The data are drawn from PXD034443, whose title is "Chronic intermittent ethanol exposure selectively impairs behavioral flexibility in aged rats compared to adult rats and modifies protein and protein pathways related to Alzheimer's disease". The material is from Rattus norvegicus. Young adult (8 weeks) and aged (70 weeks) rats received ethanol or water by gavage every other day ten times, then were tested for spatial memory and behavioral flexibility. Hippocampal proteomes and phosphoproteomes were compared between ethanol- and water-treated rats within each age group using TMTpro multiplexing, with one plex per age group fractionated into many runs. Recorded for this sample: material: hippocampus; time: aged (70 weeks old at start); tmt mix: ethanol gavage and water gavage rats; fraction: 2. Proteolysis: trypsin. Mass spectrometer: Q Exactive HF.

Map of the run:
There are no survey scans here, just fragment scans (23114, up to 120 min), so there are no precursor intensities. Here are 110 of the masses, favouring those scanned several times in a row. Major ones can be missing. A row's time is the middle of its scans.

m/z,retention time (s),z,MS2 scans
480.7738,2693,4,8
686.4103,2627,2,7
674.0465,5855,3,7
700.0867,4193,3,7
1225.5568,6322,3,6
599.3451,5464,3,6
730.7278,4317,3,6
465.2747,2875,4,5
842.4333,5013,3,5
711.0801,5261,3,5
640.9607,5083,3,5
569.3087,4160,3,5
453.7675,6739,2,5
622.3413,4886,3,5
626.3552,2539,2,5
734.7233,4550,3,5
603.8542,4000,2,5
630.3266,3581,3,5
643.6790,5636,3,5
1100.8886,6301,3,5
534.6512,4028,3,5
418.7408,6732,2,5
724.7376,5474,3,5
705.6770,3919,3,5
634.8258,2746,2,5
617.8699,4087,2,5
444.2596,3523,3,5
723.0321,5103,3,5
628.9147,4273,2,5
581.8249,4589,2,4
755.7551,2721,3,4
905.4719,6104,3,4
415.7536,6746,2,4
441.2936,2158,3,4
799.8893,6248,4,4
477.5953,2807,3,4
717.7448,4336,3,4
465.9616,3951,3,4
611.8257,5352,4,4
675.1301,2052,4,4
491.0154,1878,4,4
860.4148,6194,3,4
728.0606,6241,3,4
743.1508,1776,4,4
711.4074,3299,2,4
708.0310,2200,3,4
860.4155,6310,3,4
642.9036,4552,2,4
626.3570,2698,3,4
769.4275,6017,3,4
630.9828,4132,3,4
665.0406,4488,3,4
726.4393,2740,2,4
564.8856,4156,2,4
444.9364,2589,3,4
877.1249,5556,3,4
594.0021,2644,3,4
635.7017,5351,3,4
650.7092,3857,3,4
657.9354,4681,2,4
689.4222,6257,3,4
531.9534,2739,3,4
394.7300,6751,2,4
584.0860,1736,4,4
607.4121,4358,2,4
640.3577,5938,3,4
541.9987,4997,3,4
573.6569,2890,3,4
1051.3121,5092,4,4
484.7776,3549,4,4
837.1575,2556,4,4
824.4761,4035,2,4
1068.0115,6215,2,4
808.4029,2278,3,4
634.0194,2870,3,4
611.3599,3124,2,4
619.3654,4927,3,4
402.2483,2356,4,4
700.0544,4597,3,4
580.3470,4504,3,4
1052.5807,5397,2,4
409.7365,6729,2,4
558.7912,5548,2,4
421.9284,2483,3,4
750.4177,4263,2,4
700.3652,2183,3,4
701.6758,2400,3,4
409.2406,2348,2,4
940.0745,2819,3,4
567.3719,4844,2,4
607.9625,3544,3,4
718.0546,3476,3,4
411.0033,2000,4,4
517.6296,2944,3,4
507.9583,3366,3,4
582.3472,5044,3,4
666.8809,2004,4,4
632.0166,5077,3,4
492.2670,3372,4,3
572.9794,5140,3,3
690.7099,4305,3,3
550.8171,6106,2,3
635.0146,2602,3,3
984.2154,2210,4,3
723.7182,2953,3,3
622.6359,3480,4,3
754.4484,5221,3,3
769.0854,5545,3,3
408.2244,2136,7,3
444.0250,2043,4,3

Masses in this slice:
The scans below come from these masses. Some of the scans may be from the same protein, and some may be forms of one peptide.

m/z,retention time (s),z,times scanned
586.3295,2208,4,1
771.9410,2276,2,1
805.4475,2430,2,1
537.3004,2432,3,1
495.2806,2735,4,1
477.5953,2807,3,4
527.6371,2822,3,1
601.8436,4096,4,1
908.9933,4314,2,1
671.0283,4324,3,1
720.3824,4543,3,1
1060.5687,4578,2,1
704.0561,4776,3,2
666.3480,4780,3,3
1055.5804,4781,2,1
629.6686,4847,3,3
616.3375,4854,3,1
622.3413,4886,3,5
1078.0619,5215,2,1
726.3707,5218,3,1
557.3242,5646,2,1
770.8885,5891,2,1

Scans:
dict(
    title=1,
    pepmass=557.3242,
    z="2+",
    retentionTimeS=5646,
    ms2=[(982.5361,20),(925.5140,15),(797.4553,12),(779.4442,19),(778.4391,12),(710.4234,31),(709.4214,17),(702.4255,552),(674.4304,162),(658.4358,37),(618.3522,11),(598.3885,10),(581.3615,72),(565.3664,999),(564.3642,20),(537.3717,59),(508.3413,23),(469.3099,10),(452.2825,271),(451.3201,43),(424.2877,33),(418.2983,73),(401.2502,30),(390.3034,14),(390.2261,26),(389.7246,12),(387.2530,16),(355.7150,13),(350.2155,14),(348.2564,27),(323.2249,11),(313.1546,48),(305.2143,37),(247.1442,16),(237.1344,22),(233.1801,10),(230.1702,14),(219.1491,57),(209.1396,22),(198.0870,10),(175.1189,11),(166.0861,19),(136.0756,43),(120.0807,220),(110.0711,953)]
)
Annotated peaks: none
Proposed peptides: unassigned

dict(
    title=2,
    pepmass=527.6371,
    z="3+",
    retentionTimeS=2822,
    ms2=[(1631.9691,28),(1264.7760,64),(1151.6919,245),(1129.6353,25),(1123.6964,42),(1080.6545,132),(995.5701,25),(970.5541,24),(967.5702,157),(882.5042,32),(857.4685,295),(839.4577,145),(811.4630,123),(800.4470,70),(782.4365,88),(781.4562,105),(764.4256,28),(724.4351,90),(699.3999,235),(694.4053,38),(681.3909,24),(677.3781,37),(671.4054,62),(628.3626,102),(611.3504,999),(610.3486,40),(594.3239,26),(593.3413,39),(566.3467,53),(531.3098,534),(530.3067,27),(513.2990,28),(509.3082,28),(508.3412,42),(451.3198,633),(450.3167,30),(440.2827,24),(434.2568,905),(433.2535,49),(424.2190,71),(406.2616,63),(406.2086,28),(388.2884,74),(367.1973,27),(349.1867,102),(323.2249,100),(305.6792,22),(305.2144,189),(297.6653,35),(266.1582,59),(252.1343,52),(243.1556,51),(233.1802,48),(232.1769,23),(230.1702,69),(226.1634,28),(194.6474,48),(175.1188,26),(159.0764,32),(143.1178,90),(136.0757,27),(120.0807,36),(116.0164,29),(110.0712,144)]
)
Annotated peaks:
159.0764,internal TG
226.1634,y1 2+
297.6653,y2-NH3 2+
305.2144,intact tag
367.1973,internal PPAT
406.2616,a1
424.2190,internal PPATG
434.2568,b1
451.3198,y1
513.2990,b2-H2O
531.3098,b2
593.3413,y2-H2O
594.3239,y2-NH3
610.3486,b3-H2O
611.3504,y2
628.3626,b3
671.4054,a4
681.3909,b4-H2O
699.3999,b4
724.4351,y3
764.4256,y4-NH3
781.4562,y4
782.4365,b5-H2O
800.4470,b5
839.4577,b6-H2O
857.4685,b6
882.5042,y5
970.5541,b7
1129.6353,y8-H2O
Proposed peptides:
1. [TMTpro]-EPPATGLC[Carbamidomethyl]K[TMTpro] (almost certain)
From: IQ motif and Sec7 domain ArfGEF 2 (Iqsec2, A0A8I6GKX8)

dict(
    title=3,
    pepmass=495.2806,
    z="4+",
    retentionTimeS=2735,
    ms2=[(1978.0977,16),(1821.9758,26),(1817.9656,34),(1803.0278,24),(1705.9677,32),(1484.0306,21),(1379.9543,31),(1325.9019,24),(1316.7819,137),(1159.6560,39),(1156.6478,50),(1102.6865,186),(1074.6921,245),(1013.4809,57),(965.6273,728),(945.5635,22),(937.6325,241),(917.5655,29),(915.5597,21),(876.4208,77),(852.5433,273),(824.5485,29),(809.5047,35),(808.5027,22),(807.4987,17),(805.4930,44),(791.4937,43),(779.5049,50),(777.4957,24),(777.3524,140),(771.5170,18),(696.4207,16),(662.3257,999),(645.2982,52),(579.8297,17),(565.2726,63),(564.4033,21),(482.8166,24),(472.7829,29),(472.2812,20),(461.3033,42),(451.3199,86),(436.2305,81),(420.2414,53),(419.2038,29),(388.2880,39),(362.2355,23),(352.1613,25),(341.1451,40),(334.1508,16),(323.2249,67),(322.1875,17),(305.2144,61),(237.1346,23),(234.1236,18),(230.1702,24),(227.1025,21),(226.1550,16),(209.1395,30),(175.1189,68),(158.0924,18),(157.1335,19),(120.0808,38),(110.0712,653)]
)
Annotated peaks:
110.0712,H immonium
120.0808,F immonium
158.0924,y1-NH3
175.1189,y1
209.1395,internal HV-CO
227.1025,internal PE
237.1346,internal HV
305.2144,intact tag
322.1875,y2
341.1451,internal PEN
352.1613,internal HVD
419.2038,y3-NH3
420.2414,b1
436.2305,y3
565.2726,y4
645.2982,y5-NH3
662.3257,y5
777.3524,y6
824.5485,a2
852.5433,b2
876.4208,y7
937.6325,a3
965.6273,b3
1013.4809,y8
1074.6921,a4
1102.6865,b4
1316.7819,b6
1978.0977,p
Proposed peptides:
1. [TMTpro]-DK[TMTpro]LHVDPENFR (almost certain)
From: Hemoglobin subunit beta-1 (Hbb, P02091) (or a close relative)

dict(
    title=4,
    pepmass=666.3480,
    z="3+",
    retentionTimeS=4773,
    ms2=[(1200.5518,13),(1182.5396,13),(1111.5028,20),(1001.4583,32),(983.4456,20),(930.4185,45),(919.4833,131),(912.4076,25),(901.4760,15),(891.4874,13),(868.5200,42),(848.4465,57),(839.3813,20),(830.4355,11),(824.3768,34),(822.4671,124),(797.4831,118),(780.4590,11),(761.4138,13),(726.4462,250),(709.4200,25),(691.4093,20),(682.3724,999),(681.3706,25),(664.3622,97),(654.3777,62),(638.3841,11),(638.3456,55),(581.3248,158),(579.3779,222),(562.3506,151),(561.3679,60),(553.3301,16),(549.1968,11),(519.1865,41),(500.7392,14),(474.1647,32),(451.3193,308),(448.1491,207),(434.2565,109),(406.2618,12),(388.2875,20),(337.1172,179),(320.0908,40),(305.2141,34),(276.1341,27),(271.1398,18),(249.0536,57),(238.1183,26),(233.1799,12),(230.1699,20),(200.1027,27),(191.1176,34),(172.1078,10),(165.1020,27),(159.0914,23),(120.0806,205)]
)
Annotated peaks:
120.0806,F immonium
172.1078,internal AQ-CO
200.1027,internal AQ
249.0536,internal PC[Trioxidation]
271.1398,internal AQA
276.1341,internal FQ
305.2141,intact tag
320.0908,internal PC[Trioxidation]A
406.2618,a1
434.2565,b1
448.1491,internal PC[Trioxidation]AQ
451.3193,y1
519.1865,internal PC[Trioxidation]AQA
553.3301,a2
561.3679,y2-H2O
562.3506,y2-NH3
579.3779,y2
581.3248,b2
654.3777,a3
664.3622,b3-H2O
682.3724,b3
709.4200,y3-NH3
726.4462,y3
761.4138,b4-H2O
780.4590,y4-NH3
797.4831,y4
868.5200,y5
912.4076,b5-H2O
930.4185,b5
983.4456,b6-H2O
1001.4583,b6
1111.5028,b7-H2O
1182.5396,b8-H2O
1200.5518,b8
Proposed peptides:
1. [TMTpro]-EFTPC[Trioxidation]AQAAFQK[TMTpro] (highly likely)
From: Hemoglobin subunit beta-1 (Hbb, P02091) (or a close relative)

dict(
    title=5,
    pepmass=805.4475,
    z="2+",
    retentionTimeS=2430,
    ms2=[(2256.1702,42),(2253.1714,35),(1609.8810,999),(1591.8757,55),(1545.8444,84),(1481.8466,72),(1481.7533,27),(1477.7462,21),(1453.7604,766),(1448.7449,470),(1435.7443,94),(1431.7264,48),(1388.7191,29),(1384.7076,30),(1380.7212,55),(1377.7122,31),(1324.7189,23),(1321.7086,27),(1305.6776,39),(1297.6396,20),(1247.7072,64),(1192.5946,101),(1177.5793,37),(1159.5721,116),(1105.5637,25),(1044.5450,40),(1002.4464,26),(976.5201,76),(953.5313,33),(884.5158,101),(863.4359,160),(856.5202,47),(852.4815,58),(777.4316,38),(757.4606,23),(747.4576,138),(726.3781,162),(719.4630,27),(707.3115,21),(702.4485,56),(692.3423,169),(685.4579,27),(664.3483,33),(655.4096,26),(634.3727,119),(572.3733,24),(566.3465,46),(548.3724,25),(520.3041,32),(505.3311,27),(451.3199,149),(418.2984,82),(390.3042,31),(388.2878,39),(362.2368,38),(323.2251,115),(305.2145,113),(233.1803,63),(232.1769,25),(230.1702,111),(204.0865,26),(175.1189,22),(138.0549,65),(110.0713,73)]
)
Annotated peaks:
110.0713,H immonium
305.2145,intact tag
390.3042,a1
418.2984,b1
451.3199,y1
505.3311,b2
566.3465,y2
634.3727,b3
719.4630,a4
726.3781,y3
747.4576,b4
856.5202,a5
863.4359,y4
884.5158,b5
976.5201,y5
1044.5450,b6
1105.5637,y6
1159.5721,b7
1192.5946,y7
1609.8810,p
Proposed peptides:
1. [TMTpro]-LSELHC[Carbamidomethyl]DK[TMTpro] (almost certain)
From: Hemoglobin subunit beta-1 (Hbb, P02091) (or a close relative)

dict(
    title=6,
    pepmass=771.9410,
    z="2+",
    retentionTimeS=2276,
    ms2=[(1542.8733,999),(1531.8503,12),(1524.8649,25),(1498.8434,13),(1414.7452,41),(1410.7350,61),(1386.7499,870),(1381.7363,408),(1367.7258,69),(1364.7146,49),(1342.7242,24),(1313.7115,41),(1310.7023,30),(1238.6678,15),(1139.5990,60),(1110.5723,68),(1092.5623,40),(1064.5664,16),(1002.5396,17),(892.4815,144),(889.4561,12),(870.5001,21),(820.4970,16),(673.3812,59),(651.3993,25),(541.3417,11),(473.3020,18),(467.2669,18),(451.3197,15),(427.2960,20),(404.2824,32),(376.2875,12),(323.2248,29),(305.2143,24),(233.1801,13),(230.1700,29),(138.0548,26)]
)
Annotated peaks:
305.2143,intact tag
376.2875,a1
404.2824,b1
451.3197,y1
541.3417,b2
651.3993,y3
889.4561,y5
892.4815,b5
1002.5396,y6
1064.5664,a7
1092.5623,b7
1139.5990,y7
1542.8733,p
Proposed peptides:
1. [TMTpro]-VHLTDAEK[TMTpro] and a sodium ion in place of a proton (+21.982 Da), position not fixed by the fragments (about even)
From: Hemoglobin subunit beta-1 (Hbb, P02091) (or a close relative), if the peptide is right

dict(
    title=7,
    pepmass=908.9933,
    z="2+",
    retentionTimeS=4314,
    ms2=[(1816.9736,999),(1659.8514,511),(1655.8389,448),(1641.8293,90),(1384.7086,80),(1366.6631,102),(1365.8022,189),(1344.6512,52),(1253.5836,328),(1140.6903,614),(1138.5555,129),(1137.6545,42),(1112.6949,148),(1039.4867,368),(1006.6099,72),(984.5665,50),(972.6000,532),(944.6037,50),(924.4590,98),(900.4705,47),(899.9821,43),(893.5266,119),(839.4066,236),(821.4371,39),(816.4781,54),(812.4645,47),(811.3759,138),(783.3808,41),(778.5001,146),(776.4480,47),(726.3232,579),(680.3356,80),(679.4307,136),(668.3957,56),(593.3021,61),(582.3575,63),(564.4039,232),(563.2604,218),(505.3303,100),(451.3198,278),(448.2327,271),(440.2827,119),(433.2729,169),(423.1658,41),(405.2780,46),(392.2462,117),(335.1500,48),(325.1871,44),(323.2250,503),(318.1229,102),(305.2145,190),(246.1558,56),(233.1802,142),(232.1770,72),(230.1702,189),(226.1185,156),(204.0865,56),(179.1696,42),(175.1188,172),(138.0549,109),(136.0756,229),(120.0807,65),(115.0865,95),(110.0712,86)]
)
Annotated peaks:
305.2145,intact tag
405.2780,a1
433.2729,b1
451.3198,y1
564.4039,y2
593.3021,b2
679.4307,y3
680.3356,b3
778.5001,y4
783.3808,a4
811.3759,b4
893.5266,y5
899.9821,p-H2O 2+
924.4590,b5
1006.6099,y6
1039.4867,b6
1137.6545,y7
1138.5555,b7
1253.5836,b8
1366.6631,b9
1384.7086,y9
1816.9736,p
Proposed peptides:
1. [TMTpro]-QC[Carbamidomethyl]SMLDVDLK[TMTpro] (almost certain)
From: Rho-associated protein kinase 1 (Rock1, Q63644)

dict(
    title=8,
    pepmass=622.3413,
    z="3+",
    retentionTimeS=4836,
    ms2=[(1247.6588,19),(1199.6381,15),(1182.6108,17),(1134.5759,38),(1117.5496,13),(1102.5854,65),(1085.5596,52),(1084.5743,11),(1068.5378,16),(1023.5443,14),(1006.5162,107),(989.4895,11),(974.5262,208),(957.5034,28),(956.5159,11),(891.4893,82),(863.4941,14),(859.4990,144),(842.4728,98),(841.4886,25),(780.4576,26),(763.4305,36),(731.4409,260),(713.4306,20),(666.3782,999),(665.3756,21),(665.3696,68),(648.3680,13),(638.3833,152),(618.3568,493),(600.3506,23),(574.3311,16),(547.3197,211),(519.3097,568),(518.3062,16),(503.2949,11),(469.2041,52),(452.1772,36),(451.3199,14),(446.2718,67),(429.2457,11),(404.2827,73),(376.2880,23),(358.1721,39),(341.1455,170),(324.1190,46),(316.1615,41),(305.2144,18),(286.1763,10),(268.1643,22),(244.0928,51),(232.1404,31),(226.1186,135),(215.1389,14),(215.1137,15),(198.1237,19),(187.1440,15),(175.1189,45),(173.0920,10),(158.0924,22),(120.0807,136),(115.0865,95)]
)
Annotated peaks:
120.0807,F immonium
158.0924,y1-NH3
173.0920,internal AT
175.1189,y1
187.1440,internal TL-CO
198.1237,internal PQ-CO
215.1137,y2-NH3
215.1389,internal TL
226.1186,internal PQ
232.1404,y2
244.0928,internal QD
268.1643,internal LAT-H2O
286.1763,internal LAT
305.2144,intact tag
316.1615,y3-NH3
341.1455,internal PQD
376.2880,a1
404.2827,b1
429.2457,y4-NH3
446.2718,y4
469.2041,internal PQDQ
519.3097,b2
547.3197,y5
600.3506,y6-H2O
618.3568,y6
638.3833,a3
648.3680,b3-H2O
666.3782,b3
713.4306,y7-H2O
731.4409,y7
763.4305,b4
841.4886,y8-H2O
842.4728,y8-NH3
859.4990,y8
863.4941,a5
891.4893,b5
956.5159,y9-H2O
957.5034,y9-NH3
974.5262,y9
989.4895,b6-NH3
1006.5162,b6
1084.5743,y10-H2O
1085.5596,y10-NH3
1102.5854,y10
1117.5496,b7-NH3
1134.5759,b7
1182.6108,y11-NH3
1199.6381,y11
1247.6588,b8
Proposed peptides:
1. [TMTpro]-VDFPQDQLATLTGR (almost certain)
From: Malate dehydrogenase, mitochondrial (Mdh2, P04636)

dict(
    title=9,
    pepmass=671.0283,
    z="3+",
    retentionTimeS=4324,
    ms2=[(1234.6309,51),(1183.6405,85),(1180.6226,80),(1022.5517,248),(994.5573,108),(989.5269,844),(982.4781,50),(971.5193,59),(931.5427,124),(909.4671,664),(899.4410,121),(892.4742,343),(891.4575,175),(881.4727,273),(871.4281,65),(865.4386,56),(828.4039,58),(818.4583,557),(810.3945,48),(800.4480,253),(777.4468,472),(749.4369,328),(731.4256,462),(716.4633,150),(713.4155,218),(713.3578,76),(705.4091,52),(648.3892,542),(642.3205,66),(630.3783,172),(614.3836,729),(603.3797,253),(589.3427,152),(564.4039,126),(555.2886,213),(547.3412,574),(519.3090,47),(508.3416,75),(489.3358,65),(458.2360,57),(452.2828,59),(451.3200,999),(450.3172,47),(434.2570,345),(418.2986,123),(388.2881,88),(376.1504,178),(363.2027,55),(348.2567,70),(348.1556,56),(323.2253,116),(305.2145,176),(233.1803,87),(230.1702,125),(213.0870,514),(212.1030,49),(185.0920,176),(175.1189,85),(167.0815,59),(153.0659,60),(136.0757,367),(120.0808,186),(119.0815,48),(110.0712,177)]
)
Annotated peaks:
136.0757,Y immonium
185.0920,internal PD-CO
213.0870,internal PD
305.2145,intact tag
376.1504,internal PDY
434.2570,b1
451.3200,y1
547.3412,b2
614.3836,y2
630.3783,b3-H2O
648.3892,b3
731.4256,b4-H2O
749.4369,b4
777.4468,y3
881.4727,a5
891.4575,b5-H2O
892.4742,y4
909.4671,b5
971.5193,y5-H2O
989.5269,y5
994.5573,a6
1022.5517,b6
1234.6309,b8
Proposed peptides:
1. [TMTpro]-EITTC[Carbamidomethyl]LPDYYK[TMTpro] (almost certain)
From: leucine--tRNA ligase (Lars2, A0A8I5ZU78)

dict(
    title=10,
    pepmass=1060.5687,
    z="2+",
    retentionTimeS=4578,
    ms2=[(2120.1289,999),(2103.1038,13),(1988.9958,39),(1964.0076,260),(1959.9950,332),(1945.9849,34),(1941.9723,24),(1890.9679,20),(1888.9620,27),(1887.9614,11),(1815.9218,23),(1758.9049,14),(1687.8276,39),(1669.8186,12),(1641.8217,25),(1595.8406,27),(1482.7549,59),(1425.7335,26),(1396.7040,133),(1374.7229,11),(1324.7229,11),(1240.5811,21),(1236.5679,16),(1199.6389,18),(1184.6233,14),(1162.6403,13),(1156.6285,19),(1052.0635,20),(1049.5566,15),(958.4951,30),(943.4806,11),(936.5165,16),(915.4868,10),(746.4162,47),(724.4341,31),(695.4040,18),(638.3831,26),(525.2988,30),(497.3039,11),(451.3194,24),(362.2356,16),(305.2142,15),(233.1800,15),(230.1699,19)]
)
Annotated peaks:
305.2142,intact tag
362.2356,b1
451.3194,y1
497.3039,a2
525.2988,b2
638.3831,b3
695.4040,b4
724.4341,y3
958.4951,y5
1049.5566,b7
1052.0635,p-NH3 2+
1162.6403,b8
1199.6389,y7
1396.7040,b10
1425.7335,y9
1482.7549,y10
1595.8406,y11
1641.8217,a12
1669.8186,b12
1758.9049,y12
2120.1289,p
Proposed peptides:
1. [TMTpro]-GYLGPEQLPDC[Carbamidomethyl]LK[TMTpro] with a sodium ion in place of a proton (+21.982 Da); the site is not settled (highly likely)
From: Malate dehydrogenase, mitochondrial (Mdh2, P04636)

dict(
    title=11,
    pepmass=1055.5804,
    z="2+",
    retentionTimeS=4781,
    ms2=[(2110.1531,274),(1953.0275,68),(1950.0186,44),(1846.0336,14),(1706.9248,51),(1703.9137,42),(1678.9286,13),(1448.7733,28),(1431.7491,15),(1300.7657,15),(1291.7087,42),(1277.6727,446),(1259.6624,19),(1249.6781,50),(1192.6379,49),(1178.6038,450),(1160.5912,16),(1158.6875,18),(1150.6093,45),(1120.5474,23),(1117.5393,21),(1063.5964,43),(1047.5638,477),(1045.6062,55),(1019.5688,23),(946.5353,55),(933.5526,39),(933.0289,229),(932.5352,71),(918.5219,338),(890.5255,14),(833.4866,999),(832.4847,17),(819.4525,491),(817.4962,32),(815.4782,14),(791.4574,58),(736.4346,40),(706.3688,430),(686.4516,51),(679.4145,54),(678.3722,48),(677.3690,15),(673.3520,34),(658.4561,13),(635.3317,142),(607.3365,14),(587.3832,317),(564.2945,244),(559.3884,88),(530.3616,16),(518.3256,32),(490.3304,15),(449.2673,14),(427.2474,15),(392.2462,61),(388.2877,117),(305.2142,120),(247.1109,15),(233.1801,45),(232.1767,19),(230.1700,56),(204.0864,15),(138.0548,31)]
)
Annotated peaks:
247.1109,y2
305.2142,intact tag
392.2462,b1
449.2673,b2
490.3304,internal GK[TMTpro]
530.3616,internal K[TMTpro]P
564.2945,b3
587.3832,internal PGK[TMTpro]
607.3365,a4
635.3317,b4
678.3722,a5
679.4145,y3
686.4516,internal VPGK[TMTpro]
706.3688,b5
736.4346,y4
791.4574,a6
819.4525,b6
833.4866,y5
890.5255,a7
918.5219,b7
932.5352,b13 2+
1019.5688,a8
1047.5638,b8
1063.5964,y7
1150.6093,a9
1160.5912,b9-H2O
1178.6038,b9
1192.6379,y8
1249.6781,a10
1259.6624,b10-H2O
1277.6727,b10
1291.7087,y9
1431.7491,b12
1846.0336,b13-H2O
2110.1531,p
Proposed peptides:
1. [TMTpro]-SGDAAIVEMVPGK[TMTpro]PM (almost certain)
From: Elongation factor 1-alpha 2 (Eef1a2, P62632)

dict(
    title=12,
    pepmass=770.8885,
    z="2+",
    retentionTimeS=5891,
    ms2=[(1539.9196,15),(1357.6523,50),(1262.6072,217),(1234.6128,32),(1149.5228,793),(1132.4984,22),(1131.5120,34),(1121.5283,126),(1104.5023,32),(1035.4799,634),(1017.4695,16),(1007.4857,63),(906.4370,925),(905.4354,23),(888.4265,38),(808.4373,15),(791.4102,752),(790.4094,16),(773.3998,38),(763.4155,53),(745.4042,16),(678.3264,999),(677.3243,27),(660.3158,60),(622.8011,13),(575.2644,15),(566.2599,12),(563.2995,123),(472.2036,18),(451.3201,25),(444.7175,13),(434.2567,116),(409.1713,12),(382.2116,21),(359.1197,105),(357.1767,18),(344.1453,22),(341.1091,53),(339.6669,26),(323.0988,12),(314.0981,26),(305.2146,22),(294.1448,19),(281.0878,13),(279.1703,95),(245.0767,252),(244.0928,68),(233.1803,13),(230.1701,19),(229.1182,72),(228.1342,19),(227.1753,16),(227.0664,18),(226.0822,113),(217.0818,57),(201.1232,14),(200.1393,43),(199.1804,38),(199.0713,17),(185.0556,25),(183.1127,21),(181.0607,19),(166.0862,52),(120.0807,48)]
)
Annotated peaks:
120.0807,F immonium
166.0862,y1
199.1804,internal LL-CO
200.1393,internal NL-CO
201.1232,internal DI-CO
217.0818,internal ED-CO
226.0822,internal EN-H2O
227.0664,internal ED-H2O
227.1753,internal LL
228.1342,internal NL
229.1182,internal DI
244.0928,internal EN
245.0767,internal ED
279.1703,y2
305.2146,intact tag
341.1091,internal DEN-H2O
344.1453,internal DID
357.1767,internal ENL
359.1197,internal DEN
434.2567,b1
472.2036,internal IDEN
563.2995,b2
660.3158,b3-H2O
678.3264,b3
763.4155,a4
773.3998,b4-H2O
791.4102,b4
888.4265,b5-H2O
906.4370,b5
1007.4857,a6
1017.4695,b6-H2O
1035.4799,b6
1121.5283,a7
1131.5120,b7-H2O
1132.4984,b7-NH3
1149.5228,b7
1234.6128,a8
1262.6072,b8
Proposed peptides:
1. [TMTpro]-EEDIDENLLF (almost certain)
From: SPARC-like protein 1 (Sparcl1, P24054)

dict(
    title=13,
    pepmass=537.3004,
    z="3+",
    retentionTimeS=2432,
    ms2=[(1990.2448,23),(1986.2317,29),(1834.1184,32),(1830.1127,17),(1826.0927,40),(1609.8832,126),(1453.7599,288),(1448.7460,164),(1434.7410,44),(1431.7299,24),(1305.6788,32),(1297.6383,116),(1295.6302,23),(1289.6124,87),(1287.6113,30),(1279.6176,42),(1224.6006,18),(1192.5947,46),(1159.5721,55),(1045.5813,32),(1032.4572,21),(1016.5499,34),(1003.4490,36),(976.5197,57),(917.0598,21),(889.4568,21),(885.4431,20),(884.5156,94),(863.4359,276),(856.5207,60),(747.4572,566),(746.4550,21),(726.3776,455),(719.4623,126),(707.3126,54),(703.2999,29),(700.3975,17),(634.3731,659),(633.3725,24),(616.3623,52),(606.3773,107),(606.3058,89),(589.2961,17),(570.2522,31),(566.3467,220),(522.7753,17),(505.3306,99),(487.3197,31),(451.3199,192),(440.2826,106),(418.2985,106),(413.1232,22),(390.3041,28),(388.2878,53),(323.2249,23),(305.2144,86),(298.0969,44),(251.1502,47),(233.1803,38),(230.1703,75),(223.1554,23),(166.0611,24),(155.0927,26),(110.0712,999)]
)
Same neutral mass as scan 5, at another charge and at about the same time. Shared peaks include that scan's b5, b7, y1, y2, y3, y4, y5 and y7.
Annotated peaks:
110.0712,H immonium
223.1554,internal LH-CO
251.1502,internal LH
298.0969,internal HC[Carbamidomethyl]
305.2144,intact tag
390.3041,a1
413.1232,internal HC[Carbamidomethyl]D
418.2985,b1
451.3199,y1
487.3197,b2-H2O
505.3306,b2
522.7753,b6 2+
566.3467,y2
606.3773,a3
616.3623,b3-H2O
634.3731,b3
719.4623,a4
726.3776,y3
747.4572,b4
856.5207,a5
863.4359,y4
884.5156,b5
976.5197,y5
1159.5721,b7
1192.5947,y7
1609.8832,p
Proposed peptides:
1. [TMTpro]-LSELHC[Carbamidomethyl]DK[TMTpro] (almost certain)
From: Hemoglobin subunit beta-1 (Hbb, P02091) (or a close relative)

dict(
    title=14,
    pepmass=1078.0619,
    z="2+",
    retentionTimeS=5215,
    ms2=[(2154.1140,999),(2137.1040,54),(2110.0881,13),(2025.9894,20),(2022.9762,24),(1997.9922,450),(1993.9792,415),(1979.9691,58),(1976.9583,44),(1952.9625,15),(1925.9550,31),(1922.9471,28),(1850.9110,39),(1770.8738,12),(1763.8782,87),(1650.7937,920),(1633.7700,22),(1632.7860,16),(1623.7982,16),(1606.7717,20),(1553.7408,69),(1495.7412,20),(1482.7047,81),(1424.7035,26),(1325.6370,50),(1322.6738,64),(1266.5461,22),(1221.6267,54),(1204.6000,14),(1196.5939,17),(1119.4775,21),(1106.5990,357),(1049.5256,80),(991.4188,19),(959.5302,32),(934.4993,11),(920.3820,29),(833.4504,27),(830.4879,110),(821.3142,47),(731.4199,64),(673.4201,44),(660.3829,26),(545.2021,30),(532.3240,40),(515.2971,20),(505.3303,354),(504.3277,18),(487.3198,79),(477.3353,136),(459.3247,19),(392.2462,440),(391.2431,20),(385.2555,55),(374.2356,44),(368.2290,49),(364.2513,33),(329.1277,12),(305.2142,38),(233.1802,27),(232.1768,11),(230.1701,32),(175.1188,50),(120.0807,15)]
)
Annotated peaks:
120.0807,F immonium
175.1188,y1
305.2142,intact tag
329.1277,internal PAC[Carbamidomethyl]
364.2513,a1
368.2290,y3-NH3
385.2555,y3
392.2462,b1
477.3353,a2
487.3198,b2-H2O
505.3303,b2
515.2971,y4-NH3
532.3240,y4
545.2021,internal PAC[Carbamidomethyl]TD
660.3829,y5
673.4201,b4
731.4199,y6
830.4879,y7
833.4504,b5
934.4993,b6
959.5302,y8
1049.5256,b7
1106.5990,y9
1196.5939,b8
1204.6000,y10-NH3
1221.6267,y10
1322.6738,y11
1325.6370,b9
1424.7035,b10
1482.7047,y12
1495.7412,b11
1553.7408,y13
1606.7717,b12-NH3
1623.7982,b12
1632.7860,y14-H2O
1633.7700,y14-NH3
1650.7937,y14
1763.8782,y15
1770.8738,b13
1850.9110,b14-NH3
Proposed peptides:
1. [TMTpro]-SIPAC[Carbamidomethyl]TDFEVAQFPLR (almost certain)
From: SPARC-like protein 1 (Sparcl1, P24054)

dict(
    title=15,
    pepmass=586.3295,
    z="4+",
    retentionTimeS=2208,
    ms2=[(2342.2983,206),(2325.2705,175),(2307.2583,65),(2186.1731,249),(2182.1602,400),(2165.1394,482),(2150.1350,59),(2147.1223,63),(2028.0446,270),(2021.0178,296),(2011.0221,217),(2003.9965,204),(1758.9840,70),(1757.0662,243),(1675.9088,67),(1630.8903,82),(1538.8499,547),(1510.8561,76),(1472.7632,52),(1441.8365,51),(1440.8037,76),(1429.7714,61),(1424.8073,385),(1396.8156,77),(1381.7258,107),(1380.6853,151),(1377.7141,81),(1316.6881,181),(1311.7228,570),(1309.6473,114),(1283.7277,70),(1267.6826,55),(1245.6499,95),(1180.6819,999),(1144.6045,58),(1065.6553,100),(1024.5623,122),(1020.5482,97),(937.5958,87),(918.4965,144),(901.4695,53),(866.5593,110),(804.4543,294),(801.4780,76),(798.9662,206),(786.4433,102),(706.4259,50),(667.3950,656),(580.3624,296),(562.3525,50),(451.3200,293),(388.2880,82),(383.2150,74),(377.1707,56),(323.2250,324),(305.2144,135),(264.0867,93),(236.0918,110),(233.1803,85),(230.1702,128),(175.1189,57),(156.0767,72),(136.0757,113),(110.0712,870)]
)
Annotated peaks:
110.0712,H immonium
305.2144,intact tag
451.3200,y1
562.3525,y2-H2O
580.3624,y2
667.3950,y3
786.4433,y4-H2O
804.4543,y4
866.5593,b2
901.4695,y5-NH3
918.4965,y5
937.5958,b3
1065.6553,b4
1144.6045,y7-H2O
1180.6819,b5
1283.7277,a6
1311.7228,b6
1396.8156,a7
1424.8073,b7
1510.8561,a8
1538.8499,b8
1675.9088,b9
2342.2983,p
Proposed peptides:
1. [TMTpro]-K[TMTpro]EAQDMLNHSEK[TMTpro] (almost certain)
From: Rho-associated protein kinase 1 (Rock1, Q63644)

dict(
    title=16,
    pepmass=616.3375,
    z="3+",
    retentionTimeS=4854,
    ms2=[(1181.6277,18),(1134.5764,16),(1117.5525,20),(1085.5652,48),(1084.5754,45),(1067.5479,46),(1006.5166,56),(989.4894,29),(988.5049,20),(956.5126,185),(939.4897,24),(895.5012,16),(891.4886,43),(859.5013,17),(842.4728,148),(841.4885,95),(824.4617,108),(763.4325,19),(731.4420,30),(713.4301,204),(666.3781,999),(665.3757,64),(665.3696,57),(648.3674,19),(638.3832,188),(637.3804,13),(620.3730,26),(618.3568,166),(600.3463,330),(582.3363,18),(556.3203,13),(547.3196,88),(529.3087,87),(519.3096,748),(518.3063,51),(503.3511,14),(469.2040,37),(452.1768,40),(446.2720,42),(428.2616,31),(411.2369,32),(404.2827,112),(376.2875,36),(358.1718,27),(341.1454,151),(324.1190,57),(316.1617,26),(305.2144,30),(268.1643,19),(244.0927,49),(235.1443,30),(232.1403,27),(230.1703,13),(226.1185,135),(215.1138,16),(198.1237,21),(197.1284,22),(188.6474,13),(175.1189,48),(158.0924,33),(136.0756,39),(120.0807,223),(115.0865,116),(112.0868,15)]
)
Annotated peaks: none
Proposed peptides: no confident match

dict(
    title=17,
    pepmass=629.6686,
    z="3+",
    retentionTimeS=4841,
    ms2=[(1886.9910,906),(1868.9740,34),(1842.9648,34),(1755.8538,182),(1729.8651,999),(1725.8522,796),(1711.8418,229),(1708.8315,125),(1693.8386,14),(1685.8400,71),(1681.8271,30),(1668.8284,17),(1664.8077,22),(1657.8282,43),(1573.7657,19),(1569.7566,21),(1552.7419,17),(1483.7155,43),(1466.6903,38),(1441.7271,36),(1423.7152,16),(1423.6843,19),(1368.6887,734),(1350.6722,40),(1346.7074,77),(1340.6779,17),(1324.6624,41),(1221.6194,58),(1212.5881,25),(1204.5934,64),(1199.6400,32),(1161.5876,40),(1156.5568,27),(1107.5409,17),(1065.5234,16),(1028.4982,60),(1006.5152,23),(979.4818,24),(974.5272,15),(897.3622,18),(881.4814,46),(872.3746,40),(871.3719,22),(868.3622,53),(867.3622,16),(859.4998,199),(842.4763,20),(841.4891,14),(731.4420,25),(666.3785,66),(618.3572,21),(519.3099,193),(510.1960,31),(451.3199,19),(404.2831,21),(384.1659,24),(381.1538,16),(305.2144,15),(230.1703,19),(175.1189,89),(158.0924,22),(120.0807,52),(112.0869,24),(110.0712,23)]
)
Against scan 8, the neutral mass is about 21.98 Da heavier. Recurring here: scan 8's b1, b2, b3, y1, y6, y7 and y8. Moved by the same mass: scan 8's b6 to 1028.4982, b7 to 1156.5568, y11 to 1221.6194.
Annotated peaks:
112.0869,R-NH3 immonium
120.0807,F immonium
158.0924,y1-NH3
175.1189,y1
305.2144,intact tag
404.2831,b1
510.1960,internal FPQD[Cation:Na]
519.3099,b2
618.3572,y6
666.3785,b3
731.4420,y7
841.4891,y8-H2O
842.4763,y8-NH3
859.4998,y8
979.4818,y9-NH3
1028.4982,b6
1107.5409,y10-NH3
1156.5568,b7
1204.5934,y11-NH3
1221.6194,y11
1340.6779,b9
1350.6722,y12-H2O
1368.6887,y12
1423.7152,b10-H2O
1441.7271,b10
1466.6903,y13-NH3
1483.7155,y13
1886.9910,p
Proposed peptides:
1. [TMTpro]-VDFPQDQLATLTGR plus a sodium ion in place of a proton (+21.982 Da), site not determined (highly likely)
From: Malate dehydrogenase, mitochondrial (Mdh2, P04636)

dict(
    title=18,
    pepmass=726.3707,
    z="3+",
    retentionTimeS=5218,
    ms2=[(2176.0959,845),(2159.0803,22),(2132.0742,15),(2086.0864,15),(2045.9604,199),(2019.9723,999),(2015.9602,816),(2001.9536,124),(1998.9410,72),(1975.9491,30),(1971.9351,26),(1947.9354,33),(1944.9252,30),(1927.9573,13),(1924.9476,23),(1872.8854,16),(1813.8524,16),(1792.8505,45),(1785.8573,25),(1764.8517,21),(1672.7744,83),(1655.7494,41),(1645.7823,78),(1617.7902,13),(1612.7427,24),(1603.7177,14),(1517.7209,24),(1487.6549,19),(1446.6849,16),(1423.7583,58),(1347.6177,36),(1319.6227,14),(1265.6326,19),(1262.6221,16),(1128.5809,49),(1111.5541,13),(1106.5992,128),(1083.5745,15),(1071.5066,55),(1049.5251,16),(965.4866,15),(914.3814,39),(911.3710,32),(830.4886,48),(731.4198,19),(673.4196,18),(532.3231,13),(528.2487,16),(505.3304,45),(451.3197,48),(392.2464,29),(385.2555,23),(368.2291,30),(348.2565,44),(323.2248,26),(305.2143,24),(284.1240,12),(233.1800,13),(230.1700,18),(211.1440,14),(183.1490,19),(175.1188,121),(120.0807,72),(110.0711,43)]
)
Relative to scan 14, the neutral mass is about 21.98 Da heavier. Shared peaks include scan 14's b2, b4, y1, y3, y4, y6, y7 and y9. Moved by the same mass: scan 14's b7 to 1071.5066, b9 to 1347.6177, b10 to 1446.6849, b11 to 1517.7209, b12 to 1645.7823.
Annotated peaks:
120.0807,F immonium
175.1188,y1
305.2143,intact tag
368.2291,y3-NH3
385.2555,y3
392.2464,b1
505.3304,b2
532.3231,y4
673.4196,b4
731.4198,y6
830.4886,y7
1071.5066,b7
1106.5992,y9
1319.6227,a9
1347.6177,b9
1446.6849,b10
1487.6549,y12-NH3
1517.7209,b11
1617.7902,a12
1645.7823,b12
1655.7494,y14-NH3
1672.7744,y14
1764.8517,a13
1785.8573,y15
1792.8505,b13
1872.8854,b14-NH3
Proposed peptides:
1. [TMTpro]-SIPAC[Carbamidomethyl]TDFEVAQFPLR with a sodium ion in place of a proton (+21.982 Da); the site is not settled (highly likely)
From: SPARC-like protein 1 (Sparcl1, P24054)

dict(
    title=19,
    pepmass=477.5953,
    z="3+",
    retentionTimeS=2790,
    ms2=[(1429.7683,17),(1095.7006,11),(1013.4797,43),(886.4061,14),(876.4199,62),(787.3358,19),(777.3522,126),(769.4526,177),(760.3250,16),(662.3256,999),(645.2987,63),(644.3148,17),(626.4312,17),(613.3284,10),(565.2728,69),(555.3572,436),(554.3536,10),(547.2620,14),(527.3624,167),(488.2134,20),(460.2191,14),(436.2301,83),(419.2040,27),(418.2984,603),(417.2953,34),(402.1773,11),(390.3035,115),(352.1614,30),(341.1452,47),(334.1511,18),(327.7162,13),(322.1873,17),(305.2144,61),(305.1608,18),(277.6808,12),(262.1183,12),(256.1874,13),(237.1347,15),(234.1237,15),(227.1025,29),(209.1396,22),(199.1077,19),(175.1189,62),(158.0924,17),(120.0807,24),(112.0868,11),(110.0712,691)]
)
Relative to scan 3, the neutral mass is about 547.33 Da lighter. Recurring here: that scan's y1, y2, y3, y4, y5, y6, y7 and y8. Moved by the same mass: scan 3's b3 to 418.2984 (b1 here), b4 to 555.3572 (b2 here), b6 to 769.4526 (b4 here).
Annotated peaks:
110.0712,H immonium
112.0868,R-NH3 immonium
120.0807,F immonium
158.0924,y1-NH3
175.1189,y1
199.1077,internal PE-CO
209.1396,internal HV-CO
227.1025,internal PE
234.1237,internal NF-CO
237.1347,internal HV
262.1183,internal NF
305.1608,y2-NH3
305.2144,intact tag
322.1873,y2
327.7162,b3 2+
341.1452,internal PEN
352.1614,internal HVD
390.3035,a1
418.2984,b1
419.2040,y3-NH3
436.2301,y3
488.2134,internal PENF
527.3624,a2
547.2620,y4-H2O
555.3572,b2
565.2728,y4
626.4312,a3
644.3148,y5-H2O
645.2987,y5-NH3
662.3256,y5
760.3250,y6-NH3
769.4526,b4
777.3522,y6
876.4199,y7
1013.4797,y8
Proposed peptides:
1. [TMTpro]-LHVDPENFR (almost certain)
From: Hemoglobin subunit beta-1 (Hbb, P02091) (or a close relative)

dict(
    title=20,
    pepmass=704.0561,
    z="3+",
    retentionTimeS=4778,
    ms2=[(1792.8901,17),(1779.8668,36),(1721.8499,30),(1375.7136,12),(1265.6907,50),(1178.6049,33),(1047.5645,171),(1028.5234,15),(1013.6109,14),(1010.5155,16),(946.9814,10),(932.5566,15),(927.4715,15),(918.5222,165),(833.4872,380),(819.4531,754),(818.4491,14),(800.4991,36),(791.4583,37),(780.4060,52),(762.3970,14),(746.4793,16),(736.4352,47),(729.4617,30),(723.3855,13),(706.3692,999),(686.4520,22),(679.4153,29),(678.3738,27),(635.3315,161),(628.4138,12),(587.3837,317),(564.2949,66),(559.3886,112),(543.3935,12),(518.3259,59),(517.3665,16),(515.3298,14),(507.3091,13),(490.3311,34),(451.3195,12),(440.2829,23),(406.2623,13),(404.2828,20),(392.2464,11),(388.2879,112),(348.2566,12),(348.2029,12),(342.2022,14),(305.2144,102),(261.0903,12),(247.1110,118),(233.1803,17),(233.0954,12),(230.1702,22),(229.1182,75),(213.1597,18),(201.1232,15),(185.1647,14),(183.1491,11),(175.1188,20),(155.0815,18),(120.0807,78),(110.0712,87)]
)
Same neutral mass as scan 11, in a different charge state and at about the same time. Shared peaks include scan 11's b6, b7, b8, b9, y2, y3, y4 and y5.
Annotated peaks:
155.0815,internal PG
185.1647,internal IV-CO
201.1232,internal VE-CO
213.1597,internal IV
229.1182,internal VE
233.0954,internal EM-CO
247.1110,y2
261.0903,internal EM
305.2144,intact tag
342.2022,internal IVE
392.2464,b1
490.3311,internal GK[TMTpro]
564.2949,b3
587.3837,internal PGK[TMTpro]
635.3315,b4
678.3738,a5
679.4153,y3
686.4520,internal VPGK[TMTpro]
706.3692,b5
736.4352,y4
791.4583,a6
819.4531,b6
833.4872,y5
918.5222,b7
932.5566,y6
1047.5645,b8
1178.6049,b9
Proposed peptides:
1. [TMTpro]-SGDAAIVEMVPGK[TMTpro]PM (almost certain)
From: Elongation factor 1-alpha 2 (Eef1a2, P62632)

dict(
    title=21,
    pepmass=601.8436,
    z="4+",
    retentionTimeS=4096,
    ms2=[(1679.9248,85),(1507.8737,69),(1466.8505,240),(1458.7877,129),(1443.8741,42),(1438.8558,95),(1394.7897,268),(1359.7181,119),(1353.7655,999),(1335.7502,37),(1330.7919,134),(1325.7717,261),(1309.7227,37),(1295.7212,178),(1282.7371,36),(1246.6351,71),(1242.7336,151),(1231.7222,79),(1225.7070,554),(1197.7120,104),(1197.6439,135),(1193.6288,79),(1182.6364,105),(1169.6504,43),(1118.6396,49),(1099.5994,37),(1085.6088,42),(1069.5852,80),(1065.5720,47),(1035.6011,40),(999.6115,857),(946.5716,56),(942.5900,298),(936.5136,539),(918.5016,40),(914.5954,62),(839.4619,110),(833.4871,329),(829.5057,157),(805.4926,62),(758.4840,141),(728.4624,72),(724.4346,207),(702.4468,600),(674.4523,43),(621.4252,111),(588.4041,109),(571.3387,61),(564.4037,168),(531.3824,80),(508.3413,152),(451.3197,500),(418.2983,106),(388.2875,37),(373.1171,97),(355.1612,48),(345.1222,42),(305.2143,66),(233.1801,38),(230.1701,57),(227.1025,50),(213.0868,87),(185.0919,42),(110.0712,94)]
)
Annotated peaks:
110.0712,H immonium
305.2143,intact tag
418.2983,b1
451.3197,y1
508.3413,y2
531.3824,b2
588.4041,b3
621.4252,y3
674.4523,a4
702.4468,b4
758.4840,y4
805.4926,a5
833.4871,b5
946.5716,b6
1035.6011,y7-CH4SO
1099.5994,y7
1182.6364,y8-CH4SO
1246.6351,y8
1295.7212,y9-CH4SO
1359.7181,y9
1394.7897,y10-CH4SO
1458.7877,y10
1507.8737,y11-CH4SO
Proposed peptides:
1. [TMTpro]-LLGNMIVIM[Oxidation]M[Oxidation]GHHLGK[TMTpro] (almost certain)
From: a variant or close relative of Hemoglobin subunit beta-1 (Hbb, P02091)

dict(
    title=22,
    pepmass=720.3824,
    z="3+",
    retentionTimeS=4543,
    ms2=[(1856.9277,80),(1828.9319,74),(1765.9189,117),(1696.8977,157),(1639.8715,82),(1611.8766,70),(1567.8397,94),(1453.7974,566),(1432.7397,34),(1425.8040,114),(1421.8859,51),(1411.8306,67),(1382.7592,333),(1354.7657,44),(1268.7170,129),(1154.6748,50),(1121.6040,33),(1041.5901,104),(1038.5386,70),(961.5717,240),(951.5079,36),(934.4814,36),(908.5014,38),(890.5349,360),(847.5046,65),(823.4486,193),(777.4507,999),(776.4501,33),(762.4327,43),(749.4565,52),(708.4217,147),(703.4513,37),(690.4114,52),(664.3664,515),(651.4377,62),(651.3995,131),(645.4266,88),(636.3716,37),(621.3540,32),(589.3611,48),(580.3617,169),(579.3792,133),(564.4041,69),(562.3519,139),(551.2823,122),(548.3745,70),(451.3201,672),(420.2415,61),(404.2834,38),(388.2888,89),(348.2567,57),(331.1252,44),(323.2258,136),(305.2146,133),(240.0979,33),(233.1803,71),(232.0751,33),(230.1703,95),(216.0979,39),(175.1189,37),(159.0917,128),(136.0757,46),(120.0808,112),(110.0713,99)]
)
Annotated peaks:
216.0979,internal SQ
232.0751,internal AC[Carbamidomethyl]
305.2146,intact tag
331.1252,internal SQD
420.2415,b1
451.3201,y1
551.2823,b2
562.3519,y2-NH3
579.3792,y2
636.3716,a3
664.3664,b3
690.4114,y3-H2O
708.4217,y3
749.4565,a4
777.4507,b4
823.4486,y4
890.5349,b5
934.4814,y5-NH3
951.5079,y5
961.5717,b6
1038.5386,y6
1121.6040,b7
Proposed peptides:
1. [TMTpro]-DMLLLAC[Carbamidomethyl]SQDEQK[TMTpro] (almost certain)
From: a variant or close relative of Rho-associated protein kinase 1 (Rock1, Q63644)

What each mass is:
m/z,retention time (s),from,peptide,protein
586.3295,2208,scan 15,[TMTpro]-K[TMTpro]EAQDMLNHSEK[TMTpro],Rock1
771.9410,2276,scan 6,[TMTpro]-VHLTDAEK[TMTpro] with a sodium ion in place of a proton (+21.982 Da) (unlocalised) (only a guess),"Hbb (or a close relative), if the peptide is right"
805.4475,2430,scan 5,[TMTpro]-LSELHC[Carbamidomethyl]DK[TMTpro],Hbb (or a close relative)
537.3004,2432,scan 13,[TMTpro]-LSELHC[Carbamidomethyl]DK[TMTpro],Hbb (or a close relative)
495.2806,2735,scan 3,[TMTpro]-DK[TMTpro]LHVDPENFR,Hbb (or a close relative)
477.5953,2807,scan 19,[TMTpro]-LHVDPENFR,Hbb (or a close relative)
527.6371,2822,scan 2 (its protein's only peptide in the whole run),[TMTpro]-EPPATGLC[Carbamidomethyl]K[TMTpro],Iqsec2 (rests on one peptide)
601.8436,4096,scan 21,[TMTpro]-LLGNMIVIM[Oxidation]M[Oxidation]GHHLGK[TMTpro],a variant or close relative of Hbb
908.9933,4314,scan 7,[TMTpro]-QC[Carbamidomethyl]SMLDVDLK[TMTpro],Rock1
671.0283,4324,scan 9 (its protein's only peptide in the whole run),[TMTpro]-EITTC[Carbamidomethyl]LPDYYK[TMTpro],Lars2 (rests on one peptide)
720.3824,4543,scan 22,[TMTpro]-DMLLLAC[Carbamidomethyl]SQDEQK[TMTpro],a variant or close relative of Rock1
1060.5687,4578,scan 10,[TMTpro]-GYLGPEQLPDC[Carbamidomethyl]LK[TMTpro] with a sodium ion in place of a proton (+21.982 Da) (unlocalised),Mdh2
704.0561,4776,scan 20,[TMTpro]-SGDAAIVEMVPGK[TMTpro]PM,Eef1a2
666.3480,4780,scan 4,[TMTpro]-EFTPC[Trioxidation]AQAAFQK[TMTpro],Hbb (or a close relative)
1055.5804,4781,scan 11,[TMTpro]-SGDAAIVEMVPGK[TMTpro]PM,Eef1a2
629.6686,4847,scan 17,"[TMTpro]-VDFPQDQLATLTGR, carrying a sodium ion in place of a proton (+21.982 Da) at an undetermined site",Mdh2
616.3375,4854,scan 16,not assigned,-
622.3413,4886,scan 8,[TMTpro]-VDFPQDQLATLTGR,Mdh2
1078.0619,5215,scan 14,[TMTpro]-SIPAC[Carbamidomethyl]TDFEVAQFPLR,Sparcl1
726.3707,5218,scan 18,"[TMTpro]-SIPAC[Carbamidomethyl]TDFEVAQFPLR plus a sodium ion in place of a proton (+21.982 Da), site not determined",Sparcl1
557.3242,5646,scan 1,not assigned,-
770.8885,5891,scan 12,[TMTpro]-EEDIDENLLF,Sparcl1

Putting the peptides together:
- Scans 3, 4, 5, 13, 19 and 21: 5 peptides of Hemoglobin subunit beta-1 (Hbb, P02091) or of its close relatives. Scan 6 may belong here too.
- Scans 7, 15 and 22: 3 peptides of Rho-associated protein kinase 1 (Rock1, Q63644) or of its close relatives.
- Scans 8, 10 and 17: 2 peptides of Malate dehydrogenase, mitochondrial (Mdh2, P04636). These scans cover residues 79-91 and 216-229 of its 338 residues.
- Scans 12, 14 and 18: 2 peptides of SPARC-like protein 1 (Sparcl1, P24054). These scans cover residues 481-496 and 625-634 of its 634 residues.